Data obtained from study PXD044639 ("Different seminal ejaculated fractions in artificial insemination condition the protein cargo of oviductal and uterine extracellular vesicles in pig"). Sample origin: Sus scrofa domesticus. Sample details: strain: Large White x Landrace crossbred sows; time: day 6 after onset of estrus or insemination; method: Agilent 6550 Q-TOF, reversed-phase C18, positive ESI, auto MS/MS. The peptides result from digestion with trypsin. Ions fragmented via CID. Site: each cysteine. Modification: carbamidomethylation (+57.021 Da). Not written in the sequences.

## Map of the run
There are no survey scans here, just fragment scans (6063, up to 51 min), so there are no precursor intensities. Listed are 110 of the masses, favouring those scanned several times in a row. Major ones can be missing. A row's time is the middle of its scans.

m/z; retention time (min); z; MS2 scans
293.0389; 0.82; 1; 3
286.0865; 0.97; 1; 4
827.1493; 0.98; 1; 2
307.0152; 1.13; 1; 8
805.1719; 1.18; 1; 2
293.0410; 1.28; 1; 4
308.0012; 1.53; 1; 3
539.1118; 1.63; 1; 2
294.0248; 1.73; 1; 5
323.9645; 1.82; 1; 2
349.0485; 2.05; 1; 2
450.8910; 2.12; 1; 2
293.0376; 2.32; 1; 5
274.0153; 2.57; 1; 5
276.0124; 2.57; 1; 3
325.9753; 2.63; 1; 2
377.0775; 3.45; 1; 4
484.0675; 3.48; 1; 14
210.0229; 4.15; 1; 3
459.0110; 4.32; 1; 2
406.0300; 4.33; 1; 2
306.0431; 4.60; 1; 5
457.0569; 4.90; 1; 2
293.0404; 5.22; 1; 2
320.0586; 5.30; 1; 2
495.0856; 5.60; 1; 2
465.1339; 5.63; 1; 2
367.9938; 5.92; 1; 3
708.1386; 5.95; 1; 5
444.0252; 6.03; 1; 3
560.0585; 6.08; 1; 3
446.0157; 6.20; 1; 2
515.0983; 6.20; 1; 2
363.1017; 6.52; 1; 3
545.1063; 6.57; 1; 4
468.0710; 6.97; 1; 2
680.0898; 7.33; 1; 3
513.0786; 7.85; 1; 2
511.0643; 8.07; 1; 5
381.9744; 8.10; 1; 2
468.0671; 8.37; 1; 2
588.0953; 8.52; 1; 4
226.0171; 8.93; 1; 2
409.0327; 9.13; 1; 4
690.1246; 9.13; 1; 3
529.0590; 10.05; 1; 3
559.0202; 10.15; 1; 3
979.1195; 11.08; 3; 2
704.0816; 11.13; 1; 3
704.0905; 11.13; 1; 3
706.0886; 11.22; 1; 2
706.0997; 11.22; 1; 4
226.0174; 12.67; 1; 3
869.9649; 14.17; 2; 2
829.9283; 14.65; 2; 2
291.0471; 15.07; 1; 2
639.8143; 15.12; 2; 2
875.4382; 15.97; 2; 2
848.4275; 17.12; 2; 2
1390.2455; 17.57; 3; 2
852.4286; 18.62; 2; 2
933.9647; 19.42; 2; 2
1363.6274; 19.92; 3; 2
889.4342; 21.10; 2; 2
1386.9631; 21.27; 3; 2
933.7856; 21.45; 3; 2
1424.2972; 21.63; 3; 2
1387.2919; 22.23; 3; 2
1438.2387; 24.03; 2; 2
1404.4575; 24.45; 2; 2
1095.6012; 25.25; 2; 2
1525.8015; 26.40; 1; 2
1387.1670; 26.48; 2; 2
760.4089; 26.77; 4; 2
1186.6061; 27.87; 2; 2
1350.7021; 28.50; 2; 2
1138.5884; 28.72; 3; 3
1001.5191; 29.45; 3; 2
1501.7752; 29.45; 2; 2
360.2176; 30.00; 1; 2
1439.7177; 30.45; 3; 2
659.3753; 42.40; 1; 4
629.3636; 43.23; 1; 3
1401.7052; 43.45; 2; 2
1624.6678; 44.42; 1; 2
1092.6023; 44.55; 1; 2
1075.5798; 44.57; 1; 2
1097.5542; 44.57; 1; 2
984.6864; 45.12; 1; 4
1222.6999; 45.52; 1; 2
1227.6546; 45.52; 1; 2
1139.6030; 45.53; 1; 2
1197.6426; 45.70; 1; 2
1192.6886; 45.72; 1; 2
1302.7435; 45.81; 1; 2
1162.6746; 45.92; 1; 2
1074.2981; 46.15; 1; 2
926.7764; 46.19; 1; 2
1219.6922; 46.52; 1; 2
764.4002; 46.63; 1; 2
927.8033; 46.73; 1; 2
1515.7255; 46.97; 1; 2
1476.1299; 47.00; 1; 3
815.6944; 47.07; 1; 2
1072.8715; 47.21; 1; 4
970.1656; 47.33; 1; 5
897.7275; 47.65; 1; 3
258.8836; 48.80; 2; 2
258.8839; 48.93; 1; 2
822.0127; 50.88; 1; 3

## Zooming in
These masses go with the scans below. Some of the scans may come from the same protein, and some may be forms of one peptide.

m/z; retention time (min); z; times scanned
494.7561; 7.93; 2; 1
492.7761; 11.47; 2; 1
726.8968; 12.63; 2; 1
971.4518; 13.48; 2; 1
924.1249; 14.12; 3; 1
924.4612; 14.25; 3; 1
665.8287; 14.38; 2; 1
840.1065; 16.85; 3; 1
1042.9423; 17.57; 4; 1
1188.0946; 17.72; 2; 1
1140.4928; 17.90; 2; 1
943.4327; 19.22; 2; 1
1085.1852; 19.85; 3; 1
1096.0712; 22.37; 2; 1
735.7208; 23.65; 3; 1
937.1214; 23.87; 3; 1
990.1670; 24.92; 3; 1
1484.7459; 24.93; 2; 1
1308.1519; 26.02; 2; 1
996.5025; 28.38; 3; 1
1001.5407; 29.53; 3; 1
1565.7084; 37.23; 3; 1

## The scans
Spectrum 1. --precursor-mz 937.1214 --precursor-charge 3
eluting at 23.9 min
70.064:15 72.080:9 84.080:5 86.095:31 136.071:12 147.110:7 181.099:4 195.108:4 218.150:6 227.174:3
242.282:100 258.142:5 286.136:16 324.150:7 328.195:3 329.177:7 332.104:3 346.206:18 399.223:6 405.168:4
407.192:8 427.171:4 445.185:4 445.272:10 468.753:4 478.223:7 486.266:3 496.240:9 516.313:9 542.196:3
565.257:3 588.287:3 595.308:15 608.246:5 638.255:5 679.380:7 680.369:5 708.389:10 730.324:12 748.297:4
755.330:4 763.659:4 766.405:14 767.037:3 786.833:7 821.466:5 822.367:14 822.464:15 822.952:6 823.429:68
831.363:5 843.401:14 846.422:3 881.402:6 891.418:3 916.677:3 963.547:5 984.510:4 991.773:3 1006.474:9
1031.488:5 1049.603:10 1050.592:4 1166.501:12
Candidate: DGILSDEIYCPPETAVLLGSYAVQAK
Certainty: 0.99
Interpreted peaks: 70.064 [imm(P)]; 72.080 [imm(V)]; 84.080 [imm(K-NH3)]; 86.095 [imm(L/I)]; 218.150 [y2]; 227.174 [int IL]; 258.142 [a3]; 286.136 [b3]; 328.195 [y3-H2O]; 329.177 [y3-NH3]; 346.206 [y3]; 399.223 [b4]; 445.272 [y4]; 468.753 [y9^2]; 496.240 [int PPETA]; 516.313 [y5]; 595.308 [int PPETAV]; 679.380 [y6]; 730.324 [b7]; 766.405 [y7]; 822.464 [y16^2]; 823.429 [y8]; 843.401 [b8]; 1006.474 [b9]; 1049.603 [y10]; 1166.501 [b10]

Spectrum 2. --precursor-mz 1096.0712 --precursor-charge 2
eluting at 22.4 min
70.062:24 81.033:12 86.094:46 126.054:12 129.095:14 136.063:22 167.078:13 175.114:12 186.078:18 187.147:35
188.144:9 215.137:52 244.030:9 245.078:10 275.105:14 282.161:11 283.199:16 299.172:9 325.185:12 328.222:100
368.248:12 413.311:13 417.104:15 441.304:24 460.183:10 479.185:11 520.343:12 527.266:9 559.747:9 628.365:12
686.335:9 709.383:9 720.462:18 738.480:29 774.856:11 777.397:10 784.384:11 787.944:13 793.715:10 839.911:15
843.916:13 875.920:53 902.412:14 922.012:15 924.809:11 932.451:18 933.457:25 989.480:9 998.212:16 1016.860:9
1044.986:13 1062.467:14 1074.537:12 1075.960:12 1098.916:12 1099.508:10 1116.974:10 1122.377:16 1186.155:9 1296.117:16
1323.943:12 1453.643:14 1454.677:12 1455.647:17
Candidate: TLILPSLPLNSADEM(ox)YELR
Certainty: 0.60
Not ruled out: none of these (0.40)
Interpreted peaks: 70.062 [imm(P)]; 86.094 [imm(L/I)]; 187.147 [a2]; 215.137 [b2]; 325.185 [int PLN]; 328.222 [b3]; 413.311 [a4]; 441.304 [b4]; 520.343 [b5-H2O]; 720.462 [b7-H2O]; 738.480 [b7]; 774.856 [y13-H2O^2]; 843.916 [y15-CH4SO^2]; 875.920 [y15^2]; 932.451 [y16^2]; 1453.643 [y12]

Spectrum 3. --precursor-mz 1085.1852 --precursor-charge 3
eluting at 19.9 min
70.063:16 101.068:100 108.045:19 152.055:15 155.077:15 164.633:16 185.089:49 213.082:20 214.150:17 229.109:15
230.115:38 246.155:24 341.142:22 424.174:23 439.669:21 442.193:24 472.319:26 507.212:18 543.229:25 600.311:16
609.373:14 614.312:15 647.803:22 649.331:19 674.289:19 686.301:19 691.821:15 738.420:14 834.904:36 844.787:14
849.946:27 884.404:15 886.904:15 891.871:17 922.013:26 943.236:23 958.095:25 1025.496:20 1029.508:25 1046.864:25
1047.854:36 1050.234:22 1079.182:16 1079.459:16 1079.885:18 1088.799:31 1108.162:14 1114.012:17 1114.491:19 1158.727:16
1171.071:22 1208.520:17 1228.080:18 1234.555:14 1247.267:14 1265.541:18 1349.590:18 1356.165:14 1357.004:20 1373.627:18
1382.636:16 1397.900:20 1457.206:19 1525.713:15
Candidate: DPQTTQELLTTLQDASESPGENCQ(deam)HLLAR
Certainty: 0.65
Not ruled out: none of these (0.35)
Interpreted peaks: 70.063 [imm(P)]; 185.089 [a2]; 213.082 [b2]; 246.155 [y2]; 341.142 [b3]; 424.174 [b4-H2O]; 442.193 [b4]; 472.319 [y4]; 543.229 [b5]; 609.373 [y5]; 691.821 [y12^2]; 738.420 [y6]; 1079.182 [precursor-H2O^3]; 1114.491 [y20^2]; 1171.071 [y21^2]; 1356.165 [y24^2]; 1382.636 [y12]; 1457.206 [y26^2]

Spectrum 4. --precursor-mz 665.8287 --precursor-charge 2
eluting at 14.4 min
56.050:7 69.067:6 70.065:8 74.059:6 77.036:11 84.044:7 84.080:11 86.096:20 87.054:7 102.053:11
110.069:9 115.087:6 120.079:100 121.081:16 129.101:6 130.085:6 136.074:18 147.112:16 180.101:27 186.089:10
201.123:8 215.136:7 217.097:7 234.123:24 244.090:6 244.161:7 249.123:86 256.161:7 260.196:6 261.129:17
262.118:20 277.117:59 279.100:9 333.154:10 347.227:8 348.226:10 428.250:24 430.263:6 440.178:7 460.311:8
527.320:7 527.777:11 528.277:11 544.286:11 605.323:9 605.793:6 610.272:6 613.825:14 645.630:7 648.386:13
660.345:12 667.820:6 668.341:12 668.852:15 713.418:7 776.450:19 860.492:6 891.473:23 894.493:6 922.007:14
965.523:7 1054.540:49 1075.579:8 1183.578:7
Candidate: FEYDQSTLSLK
Certainty: 0.99
Interpreted peaks: 74.059 [imm(T)]; 84.044 [imm(E-H2O)]; 84.080 [imm(K-NH3)]; 86.096 [imm(L/I)]; 102.053 [imm(E)]; 120.079 [imm(F)]; 121.081 [imm(F)+i]; 129.101 [y1-H2O]; 130.085 [y1-NH3]; 136.074 [imm(Y)]; 147.112 [y1]; 201.123 [int LS]; 215.136 [int TL]; 244.090 [int DQ]; 249.123 [a2]; 260.196 [y2]; 277.117 [b2]; 347.227 [y3]; 440.178 [b3]; 460.311 [y4]; 527.777 [y9^2]; 528.277 [y9^2+i]; 648.386 [y6]; 776.450 [y7]; 891.473 [y8]; 1054.540 [y9]; 1183.578 [y10]

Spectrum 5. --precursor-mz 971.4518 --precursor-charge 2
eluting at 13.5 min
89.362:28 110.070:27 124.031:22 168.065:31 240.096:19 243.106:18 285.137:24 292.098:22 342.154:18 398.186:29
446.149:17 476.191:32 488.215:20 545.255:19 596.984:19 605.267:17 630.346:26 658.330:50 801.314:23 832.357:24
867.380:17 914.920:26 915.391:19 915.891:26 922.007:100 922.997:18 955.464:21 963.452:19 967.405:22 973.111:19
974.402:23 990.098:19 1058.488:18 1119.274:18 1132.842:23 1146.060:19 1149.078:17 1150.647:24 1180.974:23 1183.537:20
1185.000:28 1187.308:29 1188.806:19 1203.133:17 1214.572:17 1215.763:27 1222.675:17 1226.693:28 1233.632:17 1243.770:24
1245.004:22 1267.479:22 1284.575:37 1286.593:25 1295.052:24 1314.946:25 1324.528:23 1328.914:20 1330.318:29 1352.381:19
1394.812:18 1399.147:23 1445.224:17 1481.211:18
Candidate: IPYHFPEAGVPENSNDR
Certainty: 0.90
Interpreted peaks: 110.070 [imm(H)]; 605.267 [y5]; 658.330 [b5]; 914.920 [y16^2]; 955.464 [b8]; 1058.488 [y10]; 1284.575 [y12]

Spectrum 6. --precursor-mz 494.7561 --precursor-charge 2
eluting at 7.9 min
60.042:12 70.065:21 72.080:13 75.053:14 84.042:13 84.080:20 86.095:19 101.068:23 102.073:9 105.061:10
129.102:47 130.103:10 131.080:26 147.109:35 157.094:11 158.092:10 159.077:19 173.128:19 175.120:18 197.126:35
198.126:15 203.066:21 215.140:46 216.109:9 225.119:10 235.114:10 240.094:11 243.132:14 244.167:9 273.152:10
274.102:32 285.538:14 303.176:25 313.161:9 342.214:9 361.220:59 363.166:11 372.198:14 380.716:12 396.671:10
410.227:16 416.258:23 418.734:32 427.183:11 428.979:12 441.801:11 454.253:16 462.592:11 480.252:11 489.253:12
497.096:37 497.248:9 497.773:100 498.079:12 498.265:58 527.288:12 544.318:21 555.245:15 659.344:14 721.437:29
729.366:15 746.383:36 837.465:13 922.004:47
Candidate: ELSDQIQR
Certainty: 0.95
Interpreted peaks: 86.095 [imm(L/I)]; 158.092 [y1-NH3]; 175.120 [y1]; 215.140 [a2]; 225.119 [b2-H2O]; 243.132 [b2]; 303.176 [y2]; 416.258 [y3]; 427.183 [b4-H2O]; 527.288 [y4-NH3]; 544.318 [y4]; 555.245 [b5-H2O]; 659.344 [y5]; 746.383 [y6]

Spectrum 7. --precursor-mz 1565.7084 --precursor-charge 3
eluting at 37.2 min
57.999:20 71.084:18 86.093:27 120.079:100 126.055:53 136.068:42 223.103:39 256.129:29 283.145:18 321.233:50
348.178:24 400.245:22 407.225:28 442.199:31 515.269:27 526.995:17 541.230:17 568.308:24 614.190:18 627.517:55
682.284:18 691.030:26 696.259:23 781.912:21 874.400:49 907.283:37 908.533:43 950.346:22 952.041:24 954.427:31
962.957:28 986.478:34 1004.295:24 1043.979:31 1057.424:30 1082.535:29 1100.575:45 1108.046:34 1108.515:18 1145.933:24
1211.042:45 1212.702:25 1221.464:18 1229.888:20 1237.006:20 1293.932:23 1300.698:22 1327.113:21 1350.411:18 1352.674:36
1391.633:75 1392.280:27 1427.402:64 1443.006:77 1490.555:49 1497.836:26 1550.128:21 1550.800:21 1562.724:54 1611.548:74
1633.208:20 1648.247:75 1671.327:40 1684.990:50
Candidate: PEETQTQDQPM(ox)EEEEVETFAFQAEIAQLMSLIINTFYSNK
Certainty: 0.30
Not ruled out: PEETQTQDQPMEEEEVETFAFQAEIAQLM(ox)SLIINTFYSNK (0.25); none of these (0.45)
The site of the modification is ambiguous.
Interpreted peaks (best match): 120.079 [imm(F)]; 256.129 [y4^2]; 986.478 [y8]; 1057.424 [b9]; 1082.535 [y9-NH3]

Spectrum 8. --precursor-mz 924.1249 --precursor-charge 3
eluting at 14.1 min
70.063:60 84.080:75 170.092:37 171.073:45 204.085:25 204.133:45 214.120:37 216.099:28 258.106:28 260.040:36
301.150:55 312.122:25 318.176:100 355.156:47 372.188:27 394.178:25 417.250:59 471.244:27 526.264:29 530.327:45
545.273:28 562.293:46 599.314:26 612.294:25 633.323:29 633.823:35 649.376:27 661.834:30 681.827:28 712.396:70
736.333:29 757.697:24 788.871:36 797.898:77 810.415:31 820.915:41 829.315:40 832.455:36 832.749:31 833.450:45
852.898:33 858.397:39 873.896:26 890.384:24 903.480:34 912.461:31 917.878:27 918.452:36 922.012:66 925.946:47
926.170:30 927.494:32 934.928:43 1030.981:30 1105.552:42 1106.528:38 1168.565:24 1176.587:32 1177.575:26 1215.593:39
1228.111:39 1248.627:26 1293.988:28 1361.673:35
Candidate: KGDGLQLPAADGAAGSNAADSANTSLVNGK
Certainty: 0.99
Interpreted peaks: 70.063 [imm(P)]; 84.080 [imm(K-NH3)]; 171.073 [b4-NH3^2]; 204.133 [y2]; 214.120 [int VN]; 216.099 [int NT]; 258.106 [int AAD]; 301.150 [b3]; 318.176 [y3]; 417.250 [y4]; 530.327 [y5]; 562.293 [b12^2]; 599.314 [b6]; 633.323 [b14^2]; 633.823 [b14^2+i]; 661.834 [b15^2]; 712.396 [b7]; 788.871 [y17^2]; 797.898 [b18^2]; 832.455 [y8]; 852.898 [y19^2]; 903.480 [y9]; 918.452 [precursor-NH3^3]; 925.946 [b21-NH3^2]; 1105.552 [y11]; 1106.528 [b12-NH3]; 1168.565 [b26-H2O^2]; 1176.587 [y12]; 1177.575 [b26^2]; 1248.627 [b14-NH3]; 1361.673 [y14]

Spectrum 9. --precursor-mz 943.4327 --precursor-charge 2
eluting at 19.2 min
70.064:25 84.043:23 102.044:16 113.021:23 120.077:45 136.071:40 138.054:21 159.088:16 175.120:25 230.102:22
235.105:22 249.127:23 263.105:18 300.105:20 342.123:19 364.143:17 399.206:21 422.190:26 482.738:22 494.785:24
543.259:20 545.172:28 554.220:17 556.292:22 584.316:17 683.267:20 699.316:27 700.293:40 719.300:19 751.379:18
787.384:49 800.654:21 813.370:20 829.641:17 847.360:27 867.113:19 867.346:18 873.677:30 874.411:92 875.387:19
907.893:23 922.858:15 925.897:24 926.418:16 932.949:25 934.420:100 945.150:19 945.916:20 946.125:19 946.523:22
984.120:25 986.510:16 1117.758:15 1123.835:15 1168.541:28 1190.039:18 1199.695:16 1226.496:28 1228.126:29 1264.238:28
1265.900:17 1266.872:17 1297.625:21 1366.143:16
Candidate: EPFDTQFFSPFGSSHR
Certainty: 0.90
Interpreted peaks: 70.064 [imm(P)]; 84.043 [imm(E-H2O)]; 175.120 [y1]; 399.206 [y3]; 543.259 [y5]; 699.316 [y12^2]; 700.293 [b6-H2O]; 787.384 [y7]; 847.360 [b7-H2O]; 874.411 [y8]; 934.420 [precursor-H2O^2]; 1168.541 [y10]

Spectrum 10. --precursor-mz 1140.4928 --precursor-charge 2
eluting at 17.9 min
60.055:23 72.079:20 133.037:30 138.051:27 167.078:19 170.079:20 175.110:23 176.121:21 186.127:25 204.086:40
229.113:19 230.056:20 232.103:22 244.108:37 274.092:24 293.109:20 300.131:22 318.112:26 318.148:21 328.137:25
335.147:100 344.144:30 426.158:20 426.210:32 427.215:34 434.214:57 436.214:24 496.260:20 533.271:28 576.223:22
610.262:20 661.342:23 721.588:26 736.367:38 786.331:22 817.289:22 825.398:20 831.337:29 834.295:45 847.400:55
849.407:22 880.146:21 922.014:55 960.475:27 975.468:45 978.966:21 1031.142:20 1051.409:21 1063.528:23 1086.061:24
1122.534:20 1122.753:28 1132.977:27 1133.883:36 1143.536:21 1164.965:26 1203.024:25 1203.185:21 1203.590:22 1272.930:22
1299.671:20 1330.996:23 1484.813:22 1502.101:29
Candidate: WGTVCDDGWDIQDAQVVCR
Certainty: 0.90
Interpreted peaks: 72.079 [imm(V)]; 244.108 [b2]; 335.147 [y2]; 426.210 [b4-H2O]; 434.214 [y3]; 661.342 [y5]; 834.295 [b7]; 847.400 [y7]; 975.468 [y8]; 1203.590 [y10]

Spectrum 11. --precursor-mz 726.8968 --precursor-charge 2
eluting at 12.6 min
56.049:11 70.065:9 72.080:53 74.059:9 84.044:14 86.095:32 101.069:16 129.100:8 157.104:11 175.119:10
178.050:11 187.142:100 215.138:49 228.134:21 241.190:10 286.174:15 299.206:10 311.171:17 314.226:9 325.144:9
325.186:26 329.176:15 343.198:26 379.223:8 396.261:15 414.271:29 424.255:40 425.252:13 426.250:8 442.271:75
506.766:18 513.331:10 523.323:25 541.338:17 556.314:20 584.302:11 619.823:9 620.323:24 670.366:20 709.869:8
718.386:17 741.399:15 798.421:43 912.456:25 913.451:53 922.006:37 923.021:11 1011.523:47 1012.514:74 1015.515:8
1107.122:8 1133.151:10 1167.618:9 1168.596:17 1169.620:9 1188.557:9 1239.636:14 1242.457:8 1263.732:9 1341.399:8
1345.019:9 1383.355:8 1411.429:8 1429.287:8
Candidate: TLAGVVNGANNPGIR
Certainty: 0.99
Interpreted peaks: 70.065 [imm(P)]; 72.080 [imm(V)]; 74.059 [a1]; 86.095 [imm(L/I)]; 175.119 [y1]; 187.142 [a2]; 215.138 [b2]; 228.134 [int AGV]; 286.174 [b3]; 325.186 [b4-H2O]; 343.198 [b4]; 414.271 [a5]; 424.255 [b5-H2O]; 425.252 [y4-NH3]; 442.271 [b5]; 523.323 [b6-H2O]; 541.338 [b6]; 556.314 [y5]; 619.823 [y13^2]; 670.366 [y6]; 718.386 [precursor-NH3^2]; 741.399 [y7]; 798.421 [y8]; 912.456 [y9]; 1011.523 [b11]; 1167.618 [y12]

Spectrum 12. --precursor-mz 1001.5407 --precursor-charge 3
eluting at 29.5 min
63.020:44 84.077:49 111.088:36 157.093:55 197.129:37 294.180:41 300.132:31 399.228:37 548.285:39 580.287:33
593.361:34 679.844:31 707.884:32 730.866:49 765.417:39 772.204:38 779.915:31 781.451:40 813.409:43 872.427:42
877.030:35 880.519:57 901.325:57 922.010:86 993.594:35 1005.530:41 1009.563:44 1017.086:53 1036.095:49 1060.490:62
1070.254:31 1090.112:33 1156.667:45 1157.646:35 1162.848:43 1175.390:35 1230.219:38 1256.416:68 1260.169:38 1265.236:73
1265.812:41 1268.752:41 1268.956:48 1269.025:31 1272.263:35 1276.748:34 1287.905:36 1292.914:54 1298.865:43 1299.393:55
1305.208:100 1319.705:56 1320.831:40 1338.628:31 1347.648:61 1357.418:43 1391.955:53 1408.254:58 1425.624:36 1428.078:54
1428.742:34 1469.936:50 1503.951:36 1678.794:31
Candidate: VIHSELQGGNQSPITLTAYIVTSLLGYK
Certainty: 0.90
Interpreted peaks: 548.285 [b5-H2O]; 593.361 [y5]; 730.866 [b14^2]; 781.451 [y7]; 880.519 [y8]; 993.594 [y9]; 1005.530 [b19^2]; 1156.667 [y10]; 1347.648 [b13]; 1428.742 [b27^2]

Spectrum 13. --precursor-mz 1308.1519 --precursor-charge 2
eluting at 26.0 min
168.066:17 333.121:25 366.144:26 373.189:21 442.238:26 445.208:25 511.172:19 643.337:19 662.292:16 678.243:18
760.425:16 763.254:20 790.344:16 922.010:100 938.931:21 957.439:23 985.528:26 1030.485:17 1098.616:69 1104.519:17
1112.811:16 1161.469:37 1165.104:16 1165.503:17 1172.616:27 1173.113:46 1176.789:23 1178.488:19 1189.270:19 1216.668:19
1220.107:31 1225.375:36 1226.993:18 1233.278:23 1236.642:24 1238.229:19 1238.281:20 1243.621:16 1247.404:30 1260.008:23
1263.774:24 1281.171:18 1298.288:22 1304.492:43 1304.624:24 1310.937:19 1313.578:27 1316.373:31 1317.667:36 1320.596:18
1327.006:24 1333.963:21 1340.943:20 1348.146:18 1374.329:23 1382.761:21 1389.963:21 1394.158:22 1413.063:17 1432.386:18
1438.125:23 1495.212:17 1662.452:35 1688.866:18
Candidate: (pyro)-QLFALSCTAEEQGVLPEDLSGVIR
Certainty: 0.90
Interpreted peaks: 643.337 [b6]; 957.439 [b9-H2O]; 985.528 [y9]; 1030.485 [y19^2]; 1098.616 [y10]; 1104.519 [b10]; 1243.621 [y23-H2O^2]; 1382.761 [y13]

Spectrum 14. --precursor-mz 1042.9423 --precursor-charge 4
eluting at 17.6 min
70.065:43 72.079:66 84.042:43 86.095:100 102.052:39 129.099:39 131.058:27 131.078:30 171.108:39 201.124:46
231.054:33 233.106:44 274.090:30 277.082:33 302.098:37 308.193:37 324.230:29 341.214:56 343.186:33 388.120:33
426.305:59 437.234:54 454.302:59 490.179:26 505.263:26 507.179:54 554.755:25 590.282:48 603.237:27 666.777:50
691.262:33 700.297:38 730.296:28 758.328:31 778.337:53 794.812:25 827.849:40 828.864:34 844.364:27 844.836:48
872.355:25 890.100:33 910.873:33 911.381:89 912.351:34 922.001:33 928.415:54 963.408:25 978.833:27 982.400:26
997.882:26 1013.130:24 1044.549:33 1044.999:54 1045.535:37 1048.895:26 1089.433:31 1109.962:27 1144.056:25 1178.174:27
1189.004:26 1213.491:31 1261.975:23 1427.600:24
Candidate: LGLGIDEDDPTADDSSAAVTEEM(ox)PPLEGDDDTSRM(ox)EEVD
Certainty: 0.60
Not ruled out: none of these (0.40)
Interpreted peaks: 70.065 [imm(P)]; 72.079 [imm(V)]; 86.095 [imm(L/I)]; 171.108 [b2]; 308.193 [int PPL]; 341.214 [b4]; 426.305 [a5]; 437.234 [int PPLE]; 454.302 [b5]; 910.873 [y16^2]; 928.415 [b9]; 982.400 [y8]; 1048.895 [y18^2]; 1213.491 [y21^2]; 1427.600 [b14]

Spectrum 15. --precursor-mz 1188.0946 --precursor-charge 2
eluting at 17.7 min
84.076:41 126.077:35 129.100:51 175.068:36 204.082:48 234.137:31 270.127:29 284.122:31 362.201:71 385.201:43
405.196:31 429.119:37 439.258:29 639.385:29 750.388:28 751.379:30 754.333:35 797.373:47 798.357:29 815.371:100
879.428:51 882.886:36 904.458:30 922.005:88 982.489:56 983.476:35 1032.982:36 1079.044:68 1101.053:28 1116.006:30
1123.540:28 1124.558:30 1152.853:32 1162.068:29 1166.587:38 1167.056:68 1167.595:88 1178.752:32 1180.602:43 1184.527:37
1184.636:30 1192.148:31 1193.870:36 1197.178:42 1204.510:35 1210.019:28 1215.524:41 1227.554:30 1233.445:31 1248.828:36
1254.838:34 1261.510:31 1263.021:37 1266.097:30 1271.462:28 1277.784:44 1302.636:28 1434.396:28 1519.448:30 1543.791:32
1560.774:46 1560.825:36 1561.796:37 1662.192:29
Candidate: unidentified

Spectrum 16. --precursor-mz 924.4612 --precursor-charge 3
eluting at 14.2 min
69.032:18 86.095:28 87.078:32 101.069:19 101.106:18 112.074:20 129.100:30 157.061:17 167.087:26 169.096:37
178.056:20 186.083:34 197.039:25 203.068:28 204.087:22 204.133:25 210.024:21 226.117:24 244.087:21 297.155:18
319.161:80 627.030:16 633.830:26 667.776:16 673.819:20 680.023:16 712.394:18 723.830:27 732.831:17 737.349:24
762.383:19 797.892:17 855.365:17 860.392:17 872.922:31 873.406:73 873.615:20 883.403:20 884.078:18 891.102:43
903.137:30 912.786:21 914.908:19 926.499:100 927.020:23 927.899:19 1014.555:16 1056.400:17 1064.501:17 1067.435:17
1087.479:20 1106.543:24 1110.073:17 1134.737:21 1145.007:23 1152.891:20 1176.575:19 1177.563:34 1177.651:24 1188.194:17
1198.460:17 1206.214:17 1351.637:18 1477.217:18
Candidate: no peptide assigned

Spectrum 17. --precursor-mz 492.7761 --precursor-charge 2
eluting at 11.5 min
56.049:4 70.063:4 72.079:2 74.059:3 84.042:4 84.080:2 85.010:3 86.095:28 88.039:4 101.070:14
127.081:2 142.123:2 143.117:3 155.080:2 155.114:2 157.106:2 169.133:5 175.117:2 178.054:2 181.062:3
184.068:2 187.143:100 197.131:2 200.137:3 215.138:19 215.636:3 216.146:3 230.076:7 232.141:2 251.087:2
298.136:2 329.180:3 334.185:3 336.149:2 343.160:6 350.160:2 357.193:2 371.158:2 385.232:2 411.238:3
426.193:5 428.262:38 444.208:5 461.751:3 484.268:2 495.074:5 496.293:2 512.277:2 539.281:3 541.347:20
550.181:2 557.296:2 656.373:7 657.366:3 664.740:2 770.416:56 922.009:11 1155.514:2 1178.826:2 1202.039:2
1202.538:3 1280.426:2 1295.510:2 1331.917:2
Candidate: TLNDLPVGR
Certainty: 0.50
Not ruled out: TINDLPVGR (0.50)
These differ only by I and L, which have the same mass.
Interpreted peaks (best match): 70.063 [imm(P)]; 72.079 [imm(V)]; 74.059 [a1]; 86.095 [imm(L/I)]; 88.039 [imm(D)]; 175.117 [y1]; 187.143 [a2]; 197.131 [b2-H2O]; 215.138 [b2]; 230.076 [int ND]; 232.141 [y2]; 329.180 [b3]; 343.160 [int LND]; 411.238 [y4-NH3]; 426.193 [b4-H2O]; 428.262 [y4]; 444.208 [b4]; 484.268 [precursor-NH3^2]; 539.281 [b5-H2O]; 541.347 [y5]; 557.296 [b5]; 656.373 [y6]; 770.416 [y7]

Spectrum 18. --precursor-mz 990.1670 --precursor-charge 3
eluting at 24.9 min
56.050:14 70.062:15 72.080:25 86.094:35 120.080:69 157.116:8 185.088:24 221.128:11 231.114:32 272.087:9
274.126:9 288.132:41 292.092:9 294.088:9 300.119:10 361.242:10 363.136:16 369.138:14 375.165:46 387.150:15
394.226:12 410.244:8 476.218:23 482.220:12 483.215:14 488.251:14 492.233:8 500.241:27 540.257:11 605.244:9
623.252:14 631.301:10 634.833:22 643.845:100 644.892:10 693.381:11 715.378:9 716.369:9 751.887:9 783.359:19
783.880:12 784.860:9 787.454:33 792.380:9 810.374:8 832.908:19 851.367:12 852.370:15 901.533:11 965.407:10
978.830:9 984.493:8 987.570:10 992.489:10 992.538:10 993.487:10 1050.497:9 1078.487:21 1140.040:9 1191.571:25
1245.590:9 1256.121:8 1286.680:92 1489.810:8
Candidate: SGM(ox)ALM(ox)EVNLLSGFTVPSDSLPLSETLK
Certainty: 0.90
Interpreted peaks: 70.062 [imm(P)]; 72.080 [imm(V)]; 86.094 [imm(L/I)]; 120.080 [imm(F)]; 292.092 [b3]; 300.119 [int PSD]; 361.242 [y3]; 363.136 [b4]; 387.150 [int PSDS]; 394.226 [y7^2]; 476.218 [b5]; 605.244 [b6-H2O]; 623.252 [b6]; 634.833 [y12-H2O^2]; 643.845 [y12^2]; 693.381 [y13^2]; 787.454 [y7]; 851.367 [b8]; 965.407 [b9]; 984.493 [precursor-NH3^3]; 987.570 [y9]; 1050.497 [a10]; 1078.487 [b10]; 1191.571 [b11]; 1286.680 [y12]

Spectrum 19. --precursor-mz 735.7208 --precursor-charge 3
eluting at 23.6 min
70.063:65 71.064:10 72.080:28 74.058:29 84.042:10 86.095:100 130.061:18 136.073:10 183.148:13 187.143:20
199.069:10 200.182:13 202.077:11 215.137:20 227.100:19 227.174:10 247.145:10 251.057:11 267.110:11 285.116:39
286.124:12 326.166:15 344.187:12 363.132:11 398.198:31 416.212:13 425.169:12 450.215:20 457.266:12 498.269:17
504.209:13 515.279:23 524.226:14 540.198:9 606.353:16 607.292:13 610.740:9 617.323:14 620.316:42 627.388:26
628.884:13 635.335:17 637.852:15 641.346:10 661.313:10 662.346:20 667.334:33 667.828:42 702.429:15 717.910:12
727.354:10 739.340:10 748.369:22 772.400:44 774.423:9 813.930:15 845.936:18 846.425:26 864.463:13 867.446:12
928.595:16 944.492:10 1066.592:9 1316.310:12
Candidate: NSTIVFPLPIDM(ox)LQGIM(ox)GAR
Certainty: 0.90
Interpreted peaks: 70.063 [imm(P)]; 72.080 [imm(V)]; 74.058 [imm(T)]; 86.095 [imm(L/I)]; 187.143 [int TI-CO]; 215.137 [int TI]; 247.145 [int VF]; 285.116 [b3-H2O]; 398.198 [b4-H2O]; 416.212 [b4]; 450.215 [y4]; 504.209 [int DM(ox)LQ]; 515.279 [b5]; 620.316 [y6]; 635.335 [y12-CH4SO^2]; 662.346 [b6]; 667.334 [y12^2]; 748.369 [y7]; 772.400 [y14^2]; 813.930 [y15-CH4SO^2]; 845.936 [y15^2]; 944.492 [y9-CH4SO]

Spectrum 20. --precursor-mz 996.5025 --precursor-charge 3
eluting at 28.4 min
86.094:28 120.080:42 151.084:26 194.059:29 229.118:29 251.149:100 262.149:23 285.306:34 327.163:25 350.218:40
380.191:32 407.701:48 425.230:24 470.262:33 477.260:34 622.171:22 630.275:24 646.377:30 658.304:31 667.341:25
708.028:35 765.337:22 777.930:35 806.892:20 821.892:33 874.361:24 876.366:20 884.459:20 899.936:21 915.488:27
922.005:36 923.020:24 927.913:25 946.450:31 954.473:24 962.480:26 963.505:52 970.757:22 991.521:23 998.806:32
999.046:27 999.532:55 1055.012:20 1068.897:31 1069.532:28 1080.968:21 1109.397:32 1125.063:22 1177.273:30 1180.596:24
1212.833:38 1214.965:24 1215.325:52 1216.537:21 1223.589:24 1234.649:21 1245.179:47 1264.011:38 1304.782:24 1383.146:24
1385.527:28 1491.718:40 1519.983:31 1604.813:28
Candidate: PSEHM(ox)YLSSPGPVEILATVTESLTGISR
Certainty: 0.55
Not ruled out: none of these (0.45)
Interpreted peaks: 86.094 [imm(L/I)]; 262.149 [y2]; 646.377 [y6]; 874.361 [b7]; 922.005 [y18^2]; 954.473 [b18-H2O^2]; 963.505 [y9]; 1234.649 [y12]

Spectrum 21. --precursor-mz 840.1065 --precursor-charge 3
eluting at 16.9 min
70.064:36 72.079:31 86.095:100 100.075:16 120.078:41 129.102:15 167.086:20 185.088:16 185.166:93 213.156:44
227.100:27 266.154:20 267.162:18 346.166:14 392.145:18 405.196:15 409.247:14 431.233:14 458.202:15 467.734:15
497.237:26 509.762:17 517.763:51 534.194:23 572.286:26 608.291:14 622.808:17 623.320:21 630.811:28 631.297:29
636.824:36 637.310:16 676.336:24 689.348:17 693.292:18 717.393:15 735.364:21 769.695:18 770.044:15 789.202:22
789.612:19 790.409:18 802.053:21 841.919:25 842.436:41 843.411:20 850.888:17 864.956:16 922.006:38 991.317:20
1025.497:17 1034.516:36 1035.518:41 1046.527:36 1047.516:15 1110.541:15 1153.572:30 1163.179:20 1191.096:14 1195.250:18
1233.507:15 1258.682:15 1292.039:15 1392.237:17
Candidate: VIPSQEHLSGPLPEPFTN(deam)GEIQK
Certainty: 0.40
Not ruled out: VIPSQEHLSGPLPEPFTNGEIQ(deam)K (0.10); none of these (0.50)
The site of the modification is ambiguous.
Interpreted peaks (best match): 70.064 [imm(P)]; 72.079 [imm(V)]; 86.095 [imm(L/I)]; 129.102 [y1-H2O]; 185.166 [a2]; 517.763 [y9^2]; 630.811 [y11^2]; 689.348 [y6]; 864.956 [b16^2]; 1034.516 [y9]; 1035.518 [y9+i]; 1153.572 [y21^2]; 1258.682 [b12]

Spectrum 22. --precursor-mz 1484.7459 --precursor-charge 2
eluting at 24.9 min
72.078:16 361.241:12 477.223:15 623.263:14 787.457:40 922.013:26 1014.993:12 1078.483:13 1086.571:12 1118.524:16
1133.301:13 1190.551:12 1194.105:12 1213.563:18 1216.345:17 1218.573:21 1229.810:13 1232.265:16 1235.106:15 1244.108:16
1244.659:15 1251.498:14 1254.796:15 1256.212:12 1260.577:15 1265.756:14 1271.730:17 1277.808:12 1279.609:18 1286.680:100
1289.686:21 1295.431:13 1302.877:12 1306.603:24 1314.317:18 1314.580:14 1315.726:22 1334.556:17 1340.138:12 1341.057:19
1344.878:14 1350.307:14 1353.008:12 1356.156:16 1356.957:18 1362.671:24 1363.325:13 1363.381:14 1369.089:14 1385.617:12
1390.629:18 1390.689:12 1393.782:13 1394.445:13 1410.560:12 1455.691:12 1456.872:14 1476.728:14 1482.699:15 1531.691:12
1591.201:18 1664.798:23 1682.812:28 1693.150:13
Same neutral mass as scan 18, in a different charge state and at about the same time. Shared peaks include scan 18's b6, b10, y3, y7 and y12.
Candidate: SGM(ox)ALM(ox)EVNLLSGFTVPSDSLPLSETLK
Certainty: 0.60
Not ruled out: none of these (0.40)
Interpreted peaks: 361.241 [y3]; 623.263 [b6]; 787.457 [y7]; 1078.483 [b10]; 1260.577 [b12-H2O]; 1286.680 [y12]; 1482.699 [b14]; 1664.798 [b16-H2O]; 1682.812 [b16]

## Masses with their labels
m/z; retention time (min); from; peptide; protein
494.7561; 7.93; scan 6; ELSDQIQR; EZR
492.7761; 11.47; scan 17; TLNDLPVGR (I or L uncertain); PRDX1
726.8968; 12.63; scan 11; TLAGVVNGANNPGIR; Acid sphingomyelinase-like phosphodiesterase (A0A480YIE4)
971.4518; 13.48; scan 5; IPYHFPEAGVPENSNDR; CLU
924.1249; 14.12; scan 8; KGDGLQLPAADGAAGSNAADSANTSLVNGK; Calcium-transporting ATPase (A0A8D1L1N1)
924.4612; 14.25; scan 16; not assigned; -
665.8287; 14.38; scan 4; FEYDQSTLSLK; Acid sphingomyelinase-like phosphodiesterase (A0A480YIE4)
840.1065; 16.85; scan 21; VIPSQEHLSGPLPEPFTN(deam)GEIQK (only a guess); NHERF1, if the peptide is right
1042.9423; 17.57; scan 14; LGLGIDEDDPTADDSSAAVTEEM(ox)PPLEGDDDTSRM(ox)EEVD (uncertain); HSP90AA1, if the peptide is right
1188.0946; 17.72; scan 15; not assigned; -
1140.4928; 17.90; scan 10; WGTVCDDGWDIQDAQVVCR; DMBT1
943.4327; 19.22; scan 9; EPFDTQFFSPFGSSHR; CLU
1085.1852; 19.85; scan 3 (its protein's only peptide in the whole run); DPQTTQELLTTLQDASESPGENCQ(deam)HLLAR (uncertain); Tetratricopeptide repeat protein 38 (A0A8D0N9Z2), if the peptide is right (rests on one peptide)
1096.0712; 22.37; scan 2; TLILPSLPLNSADEM(ox)YELR (uncertain); CD109 molecule (A0A8D1YUA6), if the peptide is right
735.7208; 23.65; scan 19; NSTIVFPLPIDM(ox)LQGIM(ox)GAR; STOM
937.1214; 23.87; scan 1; DGILSDEIYCPPETAVLLGSYAVQAK; EZR
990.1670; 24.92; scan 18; SGM(ox)ALM(ox)EVNLLSGFTVPSDSLPLSETLK; CD109 molecule (A0A8D1YUA6)
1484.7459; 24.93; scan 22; SGM(ox)ALM(ox)EVNLLSGFTVPSDSLPLSETLK (uncertain); CD109 molecule (A0A8D1YUA6), if the peptide is right
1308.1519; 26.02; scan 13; (pyro)-QLFALSCTAEEQGVLPEDLSGVIR; GNAI2
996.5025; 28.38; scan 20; PSEHM(ox)YLSSPGPVEILATVTESLTGISR (uncertain); CD109 molecule (A0A8D1YUA6), if the peptide is right
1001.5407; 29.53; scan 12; VIHSELQGGNQSPITLTAYIVTSLLGYK; CD109 molecule (A0A8D1YUA6)
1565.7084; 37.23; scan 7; PEETQTQDQPM(ox)EEEEVETFAFQAEIAQLMSLIINTFYSNK (only a guess); HSP90AA1, if the peptide is right

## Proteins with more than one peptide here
- Scans 1 and 6: 2 peptides of Ezrin (EZR, A0A4X1VVJ4). These scans cover residues 108-133 and 364-371 of its 585 residues.
- Scans 4 and 11: 2 peptides of Acid sphingomyelinase-like phosphodiesterase (A0A480YIE4). These scans cover residues 325-339 and 341-351 of its 473 residues.
- Scans 5 and 9: 2 peptides of Clusterin (CLU, Q29549). These scans cover residues 199-214 and 265-281 of its 446 residues.
- Scans 12 and 18: 2 peptides of CD109 molecule (A0A8D1YUA6). These scans cover residues 1034-1061 and 1312-1339 of its 1450 residues. Scans 2, 20 and 22 may belong here too.